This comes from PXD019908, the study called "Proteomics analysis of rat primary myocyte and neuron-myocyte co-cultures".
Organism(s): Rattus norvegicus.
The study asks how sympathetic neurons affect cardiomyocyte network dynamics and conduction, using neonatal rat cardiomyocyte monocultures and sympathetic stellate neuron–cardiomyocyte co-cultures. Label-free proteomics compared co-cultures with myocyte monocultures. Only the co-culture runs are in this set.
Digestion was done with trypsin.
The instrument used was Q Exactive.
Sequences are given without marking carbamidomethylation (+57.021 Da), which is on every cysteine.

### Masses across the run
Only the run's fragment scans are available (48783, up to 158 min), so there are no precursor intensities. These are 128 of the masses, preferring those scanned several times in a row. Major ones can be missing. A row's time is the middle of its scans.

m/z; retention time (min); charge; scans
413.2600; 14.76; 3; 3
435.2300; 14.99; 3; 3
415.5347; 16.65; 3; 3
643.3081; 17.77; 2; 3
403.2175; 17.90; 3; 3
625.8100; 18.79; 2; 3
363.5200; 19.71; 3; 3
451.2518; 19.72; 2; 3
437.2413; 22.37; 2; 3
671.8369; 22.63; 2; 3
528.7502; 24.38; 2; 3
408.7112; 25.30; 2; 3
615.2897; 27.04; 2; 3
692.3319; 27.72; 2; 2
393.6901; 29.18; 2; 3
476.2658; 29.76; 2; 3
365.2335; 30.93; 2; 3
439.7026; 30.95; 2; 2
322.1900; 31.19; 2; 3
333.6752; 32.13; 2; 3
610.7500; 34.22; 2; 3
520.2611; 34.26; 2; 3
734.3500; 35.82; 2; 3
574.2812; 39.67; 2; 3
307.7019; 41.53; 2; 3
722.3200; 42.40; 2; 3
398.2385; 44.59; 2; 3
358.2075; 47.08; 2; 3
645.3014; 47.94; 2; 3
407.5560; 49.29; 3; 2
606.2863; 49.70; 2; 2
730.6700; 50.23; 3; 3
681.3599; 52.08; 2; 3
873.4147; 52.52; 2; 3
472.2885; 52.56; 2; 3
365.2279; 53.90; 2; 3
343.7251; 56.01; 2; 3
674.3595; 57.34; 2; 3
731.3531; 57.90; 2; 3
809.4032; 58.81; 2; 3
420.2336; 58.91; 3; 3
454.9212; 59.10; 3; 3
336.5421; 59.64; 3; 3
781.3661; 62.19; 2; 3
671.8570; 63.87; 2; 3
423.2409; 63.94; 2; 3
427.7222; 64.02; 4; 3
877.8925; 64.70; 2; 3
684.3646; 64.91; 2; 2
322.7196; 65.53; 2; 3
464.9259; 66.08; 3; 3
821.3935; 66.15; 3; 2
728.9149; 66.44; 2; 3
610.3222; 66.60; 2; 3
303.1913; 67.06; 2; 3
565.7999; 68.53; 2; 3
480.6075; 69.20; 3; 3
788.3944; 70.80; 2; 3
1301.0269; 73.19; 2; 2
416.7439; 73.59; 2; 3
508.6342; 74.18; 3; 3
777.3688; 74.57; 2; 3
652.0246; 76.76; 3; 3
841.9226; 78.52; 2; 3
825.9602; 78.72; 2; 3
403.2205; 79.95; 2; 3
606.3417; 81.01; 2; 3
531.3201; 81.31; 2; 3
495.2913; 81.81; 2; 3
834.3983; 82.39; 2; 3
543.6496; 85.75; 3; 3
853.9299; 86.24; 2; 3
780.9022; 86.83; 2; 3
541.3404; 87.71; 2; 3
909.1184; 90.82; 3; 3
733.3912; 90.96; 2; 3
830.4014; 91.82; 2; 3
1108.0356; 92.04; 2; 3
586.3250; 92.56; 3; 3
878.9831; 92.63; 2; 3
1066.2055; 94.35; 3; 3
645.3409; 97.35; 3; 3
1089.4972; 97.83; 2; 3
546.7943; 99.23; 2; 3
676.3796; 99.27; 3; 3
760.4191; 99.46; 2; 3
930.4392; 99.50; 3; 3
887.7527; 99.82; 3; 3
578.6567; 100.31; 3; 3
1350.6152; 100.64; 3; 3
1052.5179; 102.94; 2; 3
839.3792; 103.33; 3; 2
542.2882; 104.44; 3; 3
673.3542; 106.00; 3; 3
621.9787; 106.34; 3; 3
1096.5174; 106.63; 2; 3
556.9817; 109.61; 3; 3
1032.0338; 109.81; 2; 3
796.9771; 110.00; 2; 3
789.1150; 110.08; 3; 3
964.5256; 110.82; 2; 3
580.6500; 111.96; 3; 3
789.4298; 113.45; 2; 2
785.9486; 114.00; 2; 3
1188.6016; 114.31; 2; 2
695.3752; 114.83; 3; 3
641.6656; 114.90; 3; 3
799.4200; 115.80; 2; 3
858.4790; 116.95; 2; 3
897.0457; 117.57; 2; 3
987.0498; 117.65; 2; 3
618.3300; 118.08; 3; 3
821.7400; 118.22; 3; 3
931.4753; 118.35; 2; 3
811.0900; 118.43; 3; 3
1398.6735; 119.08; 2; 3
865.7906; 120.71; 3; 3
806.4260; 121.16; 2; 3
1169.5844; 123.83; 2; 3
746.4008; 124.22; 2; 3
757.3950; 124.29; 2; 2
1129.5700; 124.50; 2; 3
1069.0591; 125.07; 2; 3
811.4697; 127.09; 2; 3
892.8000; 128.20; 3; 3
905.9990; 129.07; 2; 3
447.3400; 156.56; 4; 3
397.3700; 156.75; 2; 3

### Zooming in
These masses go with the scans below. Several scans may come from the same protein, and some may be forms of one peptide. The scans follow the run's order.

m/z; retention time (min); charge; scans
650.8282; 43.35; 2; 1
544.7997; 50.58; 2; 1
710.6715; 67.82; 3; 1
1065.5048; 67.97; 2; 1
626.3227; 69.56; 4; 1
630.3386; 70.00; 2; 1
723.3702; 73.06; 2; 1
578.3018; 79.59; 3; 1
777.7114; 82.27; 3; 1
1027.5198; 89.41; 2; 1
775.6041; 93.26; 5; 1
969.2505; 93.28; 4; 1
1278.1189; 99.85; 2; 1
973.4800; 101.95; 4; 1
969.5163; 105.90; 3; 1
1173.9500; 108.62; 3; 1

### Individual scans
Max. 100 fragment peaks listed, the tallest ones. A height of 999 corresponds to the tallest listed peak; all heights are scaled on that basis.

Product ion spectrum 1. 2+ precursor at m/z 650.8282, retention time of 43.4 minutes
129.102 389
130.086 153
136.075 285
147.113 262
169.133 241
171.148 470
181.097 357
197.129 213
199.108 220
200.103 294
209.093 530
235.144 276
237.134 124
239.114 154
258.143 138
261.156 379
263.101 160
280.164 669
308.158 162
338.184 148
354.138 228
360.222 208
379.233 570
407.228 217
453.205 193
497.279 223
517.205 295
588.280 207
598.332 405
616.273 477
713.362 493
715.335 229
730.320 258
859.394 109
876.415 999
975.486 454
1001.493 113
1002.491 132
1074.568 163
Possible peptides: {"EPVVYDTHVNK": "99%"}
Marked peaks:
m/z 129.102: y1-H2O
m/z 130.086: y1-NH3
m/z 136.075: imm(Y)
m/z 147.113: y1
m/z 169.133: internal PV-CO
m/z 197.129: internal PV
m/z 199.108: a2
m/z 209.093: b2-H2O
m/z 237.134: internal HV
m/z 239.114: internal TH
m/z 261.156: y2
m/z 308.158: b3-H2O
m/z 338.184: internal THV
m/z 360.222: y3
m/z 407.228: b4-H2O
m/z 497.279: y4
m/z 517.205: internal YDTH
m/z 598.332: y5
m/z 713.362: y6
m/z 859.394: y7-NH3
m/z 876.415: y7
m/z 975.486: y8
m/z 1074.568: y9

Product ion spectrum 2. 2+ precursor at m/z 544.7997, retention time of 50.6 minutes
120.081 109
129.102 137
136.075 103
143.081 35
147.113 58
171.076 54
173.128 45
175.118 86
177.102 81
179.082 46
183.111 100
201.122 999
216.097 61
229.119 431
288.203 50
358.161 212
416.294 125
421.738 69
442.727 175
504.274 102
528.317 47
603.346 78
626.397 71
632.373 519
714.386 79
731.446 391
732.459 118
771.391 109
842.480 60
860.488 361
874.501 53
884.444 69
Possible peptides: {"DLEVSEIRK": "99%"}
Marked peaks:
m/z 129.102: y1-H2O
m/z 147.113: y1
m/z 201.122: a2
m/z 229.119: b2
m/z 358.161: b3
m/z 416.294: y3
m/z 421.738: y7-H2O++
m/z 528.317: y4-NH3
m/z 632.373: y5
m/z 731.446: y6
m/z 842.480: y7-H2O
m/z 860.488: y7

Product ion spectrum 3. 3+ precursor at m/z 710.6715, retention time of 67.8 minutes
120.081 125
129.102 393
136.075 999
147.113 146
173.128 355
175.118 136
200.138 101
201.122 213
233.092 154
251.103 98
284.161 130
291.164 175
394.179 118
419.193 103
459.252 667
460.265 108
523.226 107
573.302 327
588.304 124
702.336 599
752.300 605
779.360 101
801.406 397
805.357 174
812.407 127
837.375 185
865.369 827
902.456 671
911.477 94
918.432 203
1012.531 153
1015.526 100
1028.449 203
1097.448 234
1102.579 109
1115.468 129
Possible peptides: {"NAAHEDGGIYSLTVENPAGSK": "99%"}
Marked peaks:
m/z 129.102: y1-H2O
m/z 136.075: imm(Y)
m/z 147.113: y1
m/z 173.128: internal SL-CO
m/z 201.122: internal SL
m/z 233.092: internal YS-H2O
m/z 251.103: internal YS
m/z 291.164: y3
m/z 394.179: b4
m/z 459.252: y5
m/z 523.226: b5
m/z 573.302: y6
m/z 702.336: y7
m/z 752.300: b8
m/z 779.360: b15++
m/z 801.406: y8
m/z 865.369: b9
m/z 902.456: y9
m/z 1015.526: y10
m/z 1028.449: b10
m/z 1097.448: b11-H2O
m/z 1102.579: y11
m/z 1115.468: b11

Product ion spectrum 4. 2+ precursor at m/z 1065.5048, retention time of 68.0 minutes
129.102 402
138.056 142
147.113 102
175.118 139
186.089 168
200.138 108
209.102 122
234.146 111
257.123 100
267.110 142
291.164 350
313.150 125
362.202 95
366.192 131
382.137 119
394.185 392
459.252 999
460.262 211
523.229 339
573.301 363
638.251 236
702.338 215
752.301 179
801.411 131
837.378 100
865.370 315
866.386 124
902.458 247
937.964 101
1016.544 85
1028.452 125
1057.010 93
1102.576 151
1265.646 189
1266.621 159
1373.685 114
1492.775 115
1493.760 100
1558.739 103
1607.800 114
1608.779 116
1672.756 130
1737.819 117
Same neutral mass as scan 3, at another charge and at about the same time. Recurring here: scan 3's y1, y3, y5, y6, y7, y8, y9 and y11.
Possible peptides: {"NAAHEDGGIYSLTVENPAGSK": "99%"}
Marked peaks:
m/z 129.102: y1-H2O
m/z 147.113: y1
m/z 186.089: b2
m/z 209.102: internal AH
m/z 234.146: y2
m/z 257.123: b3
m/z 267.110: internal HE
m/z 291.164: y3
m/z 313.150: internal PAGS
m/z 362.202: y4
m/z 382.137: internal HED
m/z 394.185: b4
m/z 459.252: y5
m/z 523.229: b5
m/z 573.301: y6
m/z 638.251: b6
m/z 702.338: y7
m/z 752.301: b8
m/z 801.411: y8
m/z 865.370: b9
m/z 902.458: y9
m/z 1028.452: b10
m/z 1057.010: parent-NH3++
m/z 1102.576: y11
m/z 1265.646: y12
m/z 1492.775: y15
m/z 1607.800: y16

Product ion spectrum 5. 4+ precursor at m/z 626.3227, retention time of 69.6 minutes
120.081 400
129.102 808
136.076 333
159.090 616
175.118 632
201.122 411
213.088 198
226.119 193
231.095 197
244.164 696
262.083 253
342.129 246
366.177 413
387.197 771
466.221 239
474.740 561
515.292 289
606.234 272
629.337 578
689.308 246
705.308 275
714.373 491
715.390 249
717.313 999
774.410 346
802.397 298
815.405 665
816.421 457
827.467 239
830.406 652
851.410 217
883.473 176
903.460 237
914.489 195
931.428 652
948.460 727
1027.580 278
Possible peptides: {"DLHHVDVDKTEVSLVWNKPDR": "90%"}
Marked peaks:
m/z 159.090: imm(W)
m/z 175.118: y1
m/z 201.122: a2
m/z 366.177: b3
m/z 387.197: y3
m/z 466.221: b8++
m/z 515.292: y4
m/z 629.337: y5
m/z 815.405: y6
m/z 914.489: y7
m/z 931.428: b8
m/z 1027.580: y8

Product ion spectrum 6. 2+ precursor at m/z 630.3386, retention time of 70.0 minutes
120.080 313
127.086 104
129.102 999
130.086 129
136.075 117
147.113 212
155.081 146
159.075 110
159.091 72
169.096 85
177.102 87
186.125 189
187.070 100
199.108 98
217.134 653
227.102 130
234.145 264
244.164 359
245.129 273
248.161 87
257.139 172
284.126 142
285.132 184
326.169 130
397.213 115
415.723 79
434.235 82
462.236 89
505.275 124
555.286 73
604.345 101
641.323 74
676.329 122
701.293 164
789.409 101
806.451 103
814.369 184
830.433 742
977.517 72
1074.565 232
Possible peptides: {"GKPFPEVAWTK": "99%"}
Marked peaks:
m/z 120.080: imm(F)
m/z 129.102: y1-H2O
m/z 130.086: y1-NH3
m/z 147.113: y1
m/z 159.091: imm(W)
m/z 169.096: b2-NH3
m/z 186.125: b2
m/z 248.161: y2
m/z 326.169: internal PEV
m/z 415.723: y7++
m/z 434.235: y3
m/z 505.275: y4
m/z 604.345: y5
m/z 830.433: y7
m/z 977.517: y8
m/z 1074.565: y9

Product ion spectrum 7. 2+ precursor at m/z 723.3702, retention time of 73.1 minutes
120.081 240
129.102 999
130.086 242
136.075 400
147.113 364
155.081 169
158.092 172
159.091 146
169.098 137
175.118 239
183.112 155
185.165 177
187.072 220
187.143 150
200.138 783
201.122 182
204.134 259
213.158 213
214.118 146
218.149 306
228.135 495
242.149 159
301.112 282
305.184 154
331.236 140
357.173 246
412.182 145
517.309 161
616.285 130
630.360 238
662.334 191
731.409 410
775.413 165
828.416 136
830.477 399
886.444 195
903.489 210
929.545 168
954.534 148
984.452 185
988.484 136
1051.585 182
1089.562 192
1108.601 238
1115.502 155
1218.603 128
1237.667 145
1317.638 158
Possible peptides: {"NLECVVTGLQQGK": "99%"}
Marked peaks:
m/z 129.102: y1-H2O
m/z 130.086: y1-NH3
m/z 147.113: y1
m/z 200.138: a2
m/z 204.134: y2
m/z 228.135: b2
m/z 357.173: b3
m/z 616.285: b5
m/z 630.360: y6
m/z 731.409: y7
m/z 830.477: y8
m/z 929.545: y9
m/z 1089.562: y10
m/z 1218.603: y11

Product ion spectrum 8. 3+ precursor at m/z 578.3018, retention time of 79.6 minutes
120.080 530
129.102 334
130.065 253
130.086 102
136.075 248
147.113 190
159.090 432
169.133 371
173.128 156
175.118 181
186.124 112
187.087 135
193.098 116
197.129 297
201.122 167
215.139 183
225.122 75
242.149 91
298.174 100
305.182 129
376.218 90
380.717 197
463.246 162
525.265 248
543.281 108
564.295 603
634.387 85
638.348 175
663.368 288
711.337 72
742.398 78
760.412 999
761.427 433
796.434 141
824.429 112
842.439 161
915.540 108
Possible peptides: {"ELGKDIWMPVTSASAK": "99%"}
Marked peaks:
m/z 129.102: y1-H2O
m/z 130.086: y1-NH3
m/z 147.113: y1
m/z 159.090: imm(W)
m/z 169.133: internal PV-CO
m/z 186.124: internal GK
m/z 197.129: internal PV
m/z 201.122: y2-NH3
m/z 215.139: a2
m/z 225.122: b2-H2O
m/z 298.174: internal PVT
m/z 305.182: y3
m/z 376.218: y4
m/z 380.717: y8++
m/z 463.246: y5
m/z 525.265: b5-H2O
m/z 543.281: b5
m/z 564.295: y6
m/z 638.348: b6-H2O
m/z 663.368: y7
m/z 742.398: y8-H2O
m/z 760.412: y8
m/z 824.429: b7-H2O
m/z 842.439: b7

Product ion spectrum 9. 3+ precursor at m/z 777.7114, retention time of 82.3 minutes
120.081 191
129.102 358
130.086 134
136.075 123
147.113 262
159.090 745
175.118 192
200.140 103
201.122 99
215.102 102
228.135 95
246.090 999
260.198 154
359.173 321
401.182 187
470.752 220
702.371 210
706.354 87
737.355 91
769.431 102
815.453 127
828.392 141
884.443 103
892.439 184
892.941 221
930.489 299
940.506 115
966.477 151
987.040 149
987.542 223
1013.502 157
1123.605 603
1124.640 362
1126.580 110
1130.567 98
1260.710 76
Possible peptides: {"VDWFKDEADVLEDDRTHIK": "99%"}
Marked peaks:
m/z 120.081: imm(F)
m/z 129.102: y1-H2O
m/z 130.086: y1-NH3
m/z 147.113: y1
m/z 159.090: imm(W)
m/z 215.102: b2
m/z 260.198: y2
m/z 401.182: b3
m/z 706.354: y12++
m/z 769.431: y6
m/z 828.392: y14++
m/z 884.443: y7
m/z 892.439: y15++
m/z 892.941: y15++ 13C
m/z 1013.502: y8
m/z 1126.580: y9

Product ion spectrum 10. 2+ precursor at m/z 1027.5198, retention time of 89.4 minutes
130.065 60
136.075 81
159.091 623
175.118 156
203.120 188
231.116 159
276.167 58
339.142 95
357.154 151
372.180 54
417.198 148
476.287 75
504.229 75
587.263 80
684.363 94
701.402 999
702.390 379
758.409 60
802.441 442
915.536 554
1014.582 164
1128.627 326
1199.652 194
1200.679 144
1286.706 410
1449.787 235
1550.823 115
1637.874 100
Possible peptides: {"MVWSTYSANVLTPGATVTR": "99%"}
Marked peaks:
m/z 136.075: imm(Y)
m/z 159.091: imm(W)
m/z 175.118: y1
m/z 203.120: a2
m/z 231.116: b2
m/z 276.167: y2
m/z 417.198: b3
m/z 476.287: y4
m/z 504.229: b4
m/z 587.263: b5-H2O
m/z 684.363: y7-NH3
m/z 701.402: y7
m/z 802.441: y8
m/z 915.536: y9
m/z 1014.582: y10
m/z 1128.627: y11
m/z 1199.652: y12
m/z 1286.706: y13
m/z 1449.787: y14
m/z 1550.823: y15
m/z 1637.874: y16

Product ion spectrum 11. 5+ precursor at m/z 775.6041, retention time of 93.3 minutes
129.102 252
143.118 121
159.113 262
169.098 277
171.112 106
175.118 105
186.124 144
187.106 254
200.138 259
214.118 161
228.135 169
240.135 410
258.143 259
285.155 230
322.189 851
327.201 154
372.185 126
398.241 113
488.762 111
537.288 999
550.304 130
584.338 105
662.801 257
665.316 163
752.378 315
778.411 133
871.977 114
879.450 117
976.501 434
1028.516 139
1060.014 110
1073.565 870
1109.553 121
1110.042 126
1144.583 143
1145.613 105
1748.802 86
Possible peptides: {"VSAVNIVGQGKPSFCTKPITCKDELAPPTLDLDFR": "90%"}
Marked peaks:
m/z 143.118: internal AV-CO
m/z 159.113: a2
m/z 169.098: b2-H2O
m/z 171.112: internal AV
m/z 175.118: y1
m/z 186.124: internal GK
m/z 187.106: b2
m/z 200.138: internal NI-CO
m/z 214.118: internal VN
m/z 228.135: internal NI
m/z 240.135: b3-H2O
m/z 258.143: b3
m/z 285.155: internal AVN
m/z 322.189: y2
m/z 327.201: internal VNI
m/z 372.185: internal SAVN
m/z 398.241: internal AVNI
m/z 488.762: y8++
m/z 537.288: y9++
m/z 550.304: y4
m/z 584.338: b6
m/z 665.316: y5
m/z 778.411: y6
m/z 879.450: y7
m/z 976.501: y8
m/z 1073.565: y9
m/z 1144.583: y10

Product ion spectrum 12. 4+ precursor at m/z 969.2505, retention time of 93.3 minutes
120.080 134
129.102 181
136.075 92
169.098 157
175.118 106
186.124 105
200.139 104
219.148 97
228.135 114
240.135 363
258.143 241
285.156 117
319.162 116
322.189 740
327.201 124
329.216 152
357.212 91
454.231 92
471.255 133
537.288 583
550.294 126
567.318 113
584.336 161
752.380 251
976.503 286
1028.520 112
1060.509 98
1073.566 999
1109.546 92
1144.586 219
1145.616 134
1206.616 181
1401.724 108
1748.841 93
The same neutral mass as scan 11, at another charge and at about the same time. The peaks in common include that scan's b6, y1, y2, y4, y8, y9, y9++ and y10.
Possible peptides: {"VSAVNIVGQGKPSFCTKPITCKDELAPPTLDLDFR": "90%"}
Marked peaks:
m/z 120.080: imm(F)
m/z 169.098: b2-H2O
m/z 175.118: y1
m/z 186.124: internal GK
m/z 200.139: internal NI-CO
m/z 228.135: internal NI
m/z 240.135: b3-H2O
m/z 258.143: b3
m/z 285.156: internal AVN
m/z 322.189: y2
m/z 327.201: internal VNI
m/z 329.216: a4
m/z 357.212: b4
m/z 454.231: b5-NH3
m/z 471.255: b5
m/z 537.288: y9++
m/z 550.294: y4
m/z 567.318: b6-NH3
m/z 584.336: b6
m/z 976.503: y8
m/z 1073.566: y9
m/z 1144.586: y10

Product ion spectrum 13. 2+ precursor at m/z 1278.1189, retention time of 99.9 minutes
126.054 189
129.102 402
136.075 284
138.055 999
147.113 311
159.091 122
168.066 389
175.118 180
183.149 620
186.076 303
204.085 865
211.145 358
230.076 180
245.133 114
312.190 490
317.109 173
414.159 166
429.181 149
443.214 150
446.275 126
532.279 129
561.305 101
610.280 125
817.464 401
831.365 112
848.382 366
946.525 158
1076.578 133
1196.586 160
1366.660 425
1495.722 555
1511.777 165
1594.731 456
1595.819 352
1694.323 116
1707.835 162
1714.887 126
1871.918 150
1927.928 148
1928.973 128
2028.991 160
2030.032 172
Possible peptides: {"DGGSPITGYLVEYQEEGAKDWIK": "99%"}
Marked peaks:
m/z 129.102: y1-H2O
m/z 136.075: imm(Y)
m/z 147.113: y1
m/z 159.091: imm(W)
m/z 230.076: b3
m/z 312.190: internal PIT
m/z 317.109: b4
m/z 414.159: b5
m/z 446.275: y3
m/z 532.279: internal PITGY
m/z 561.305: y4
m/z 610.280: b7-H2O
m/z 817.464: y7
m/z 848.382: b9
m/z 1366.660: y11
m/z 1495.722: y12
m/z 1707.835: y14
m/z 1927.928: y16
m/z 2028.991: y17

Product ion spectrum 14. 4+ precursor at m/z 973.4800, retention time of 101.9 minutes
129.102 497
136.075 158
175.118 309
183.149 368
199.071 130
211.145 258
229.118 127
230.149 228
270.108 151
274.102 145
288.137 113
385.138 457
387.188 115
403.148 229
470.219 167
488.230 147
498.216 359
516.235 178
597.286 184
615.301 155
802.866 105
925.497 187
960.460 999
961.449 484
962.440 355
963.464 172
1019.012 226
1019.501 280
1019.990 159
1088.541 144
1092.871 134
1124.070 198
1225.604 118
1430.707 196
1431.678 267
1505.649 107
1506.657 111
Possible peptides: {"ESADLVWTKPLSDGGSPILGYVVECQKPGTTQWDR isolated at M+1": "90%"}
Marked peaks:
m/z 136.075: imm(Y)
m/z 175.118: y1
m/z 183.149: internal PL-CO
m/z 199.071: b2-H2O
m/z 211.145: internal PL
m/z 229.118: internal DL
m/z 230.149: internal TK
m/z 270.108: b3-H2O
m/z 288.137: internal WT
m/z 385.138: b4-H2O
m/z 387.188: internal SADL
m/z 403.148: b4
m/z 498.216: b5-H2O
m/z 516.235: b5
m/z 597.286: b6-H2O
m/z 615.301: b6
m/z 802.866: y13++
m/z 960.460: y8
m/z 962.440: y16++
m/z 1019.012: y17++
m/z 1088.541: y9
m/z 1124.070: y19++
m/z 1430.707: y26++

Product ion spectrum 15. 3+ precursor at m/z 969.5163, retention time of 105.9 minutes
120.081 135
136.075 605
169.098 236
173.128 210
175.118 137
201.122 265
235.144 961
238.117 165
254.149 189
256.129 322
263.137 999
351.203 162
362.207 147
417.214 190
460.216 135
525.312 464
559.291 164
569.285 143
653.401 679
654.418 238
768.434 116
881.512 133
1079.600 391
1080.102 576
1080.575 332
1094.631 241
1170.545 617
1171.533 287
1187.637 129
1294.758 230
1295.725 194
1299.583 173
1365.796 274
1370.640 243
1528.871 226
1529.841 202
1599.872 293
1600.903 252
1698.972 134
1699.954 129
Possible peptides: {"YVVTATNPAGSFVAYATVNVLDKPGPVR": "99%"}
Marked peaks:
m/z 120.081: imm(F)
m/z 136.075: imm(Y)
m/z 169.098: internal PA
m/z 173.128: internal VT-CO
m/z 175.118: y1
m/z 201.122: internal VT
m/z 235.144: a2
m/z 254.149: internal GPV
m/z 263.137: b2
m/z 351.203: internal PGPV
m/z 362.207: b3
m/z 460.216: internal PAGSF
m/z 525.312: y5
m/z 559.291: internal PAGSFV
m/z 653.401: y6
m/z 768.434: y7
m/z 881.512: y8
m/z 1079.600: y21++
m/z 1080.102: y21++ 13C
m/z 1094.631: y10
m/z 1294.758: y12
m/z 1365.796: y13
m/z 1528.871: y14
m/z 1599.872: y15
m/z 1698.972: y16

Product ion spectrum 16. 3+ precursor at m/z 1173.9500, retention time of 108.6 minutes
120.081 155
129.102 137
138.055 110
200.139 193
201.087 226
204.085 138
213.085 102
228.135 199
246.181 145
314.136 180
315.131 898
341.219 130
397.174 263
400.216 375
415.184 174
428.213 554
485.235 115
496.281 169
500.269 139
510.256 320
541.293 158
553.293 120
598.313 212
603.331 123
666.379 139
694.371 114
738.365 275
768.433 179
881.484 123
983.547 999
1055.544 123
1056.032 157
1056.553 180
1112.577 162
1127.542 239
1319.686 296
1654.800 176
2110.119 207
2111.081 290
Possible peptides: {"AENIIGLGLPDTTIPIECQEKLEPPSVELDVK isolated at M+2": "80%", "AENIIGLGLPDTTIPIECQ(deam)EKLEPPSVELDVK isolated at M+1": "10%"}
Marked peaks, assuming the first:
m/z 129.102: y1-H2O
m/z 200.139: internal NI-CO
m/z 201.087: b2
m/z 213.085: internal PD
m/z 228.135: internal NI
m/z 246.181: y2
m/z 314.136: internal PDT
m/z 315.131: b3
m/z 341.219: internal NII
m/z 400.216: a4
m/z 415.184: internal PDTT
m/z 428.213: b4
m/z 500.269: internal EKLE
m/z 510.256: internal PPSVE
m/z 541.293: b5
m/z 598.313: b6
m/z 603.331: y5
m/z 694.371: b7-NH3
m/z 768.433: b8
m/z 983.547: y9
m/z 1055.544: y18++
m/z 1112.577: y10

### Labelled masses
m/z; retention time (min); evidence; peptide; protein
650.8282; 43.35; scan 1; EPVVYDTHVNK; Ttn
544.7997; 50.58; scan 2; DLEVSEIRK; Ttn
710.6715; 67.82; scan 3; NAAHEDGGIYSLTVENPAGSK; Ttn
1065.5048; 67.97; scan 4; NAAHEDGGIYSLTVENPAGSK; Ttn
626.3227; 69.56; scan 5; DLHHVDVDKTEVSLVWNKPDR; Ttn
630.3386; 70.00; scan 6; GKPFPEVAWTK; Ttn
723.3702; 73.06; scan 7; NLECVVTGLQQGK; Ttn
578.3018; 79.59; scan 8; ELGKDIWMPVTSASAK; Ttn
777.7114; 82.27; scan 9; VDWFKDEADVLEDDRTHIK; Ttn
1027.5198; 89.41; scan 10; MVWSTYSANVLTPGATVTR; Ttn
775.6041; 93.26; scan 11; VSAVNIVGQGKPSFCTKPITCKDELAPPTLDLDFR; Ttn
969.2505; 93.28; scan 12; VSAVNIVGQGKPSFCTKPITCKDELAPPTLDLDFR; Ttn
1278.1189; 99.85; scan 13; DGGSPITGYLVEYQEEGAKDWIK; Ttn
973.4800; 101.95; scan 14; ESADLVWTKPLSDGGSPILGYVVECQKPGTTQWDR isolated at M+1; Ttn
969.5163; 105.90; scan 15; YVVTATNPAGSFVAYATVNVLDKPGPVR; Ttn
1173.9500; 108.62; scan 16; AENIIGLGLPDTTIPIECQEKLEPPSVELDVK isolated at M+2 (uncertain); Ttn

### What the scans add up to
- Scans 1, 2, 3, 4, 5, 6, 7, 8, 9, 10, 11, 12, 13, 14, 15 and 16: 14 peptides of Titin (Ttn, A0A8I5ZUN3). These scans cover residues 16487-16497, 17116-17150, 17175-17193, 17278-17293, 17603-17623, 17640-17648, 17740-17783, 17789-17801, 17809-17840, 18143-18177, 18552-18562, 18599-18626 and 18666-18684 of its 33800 residues.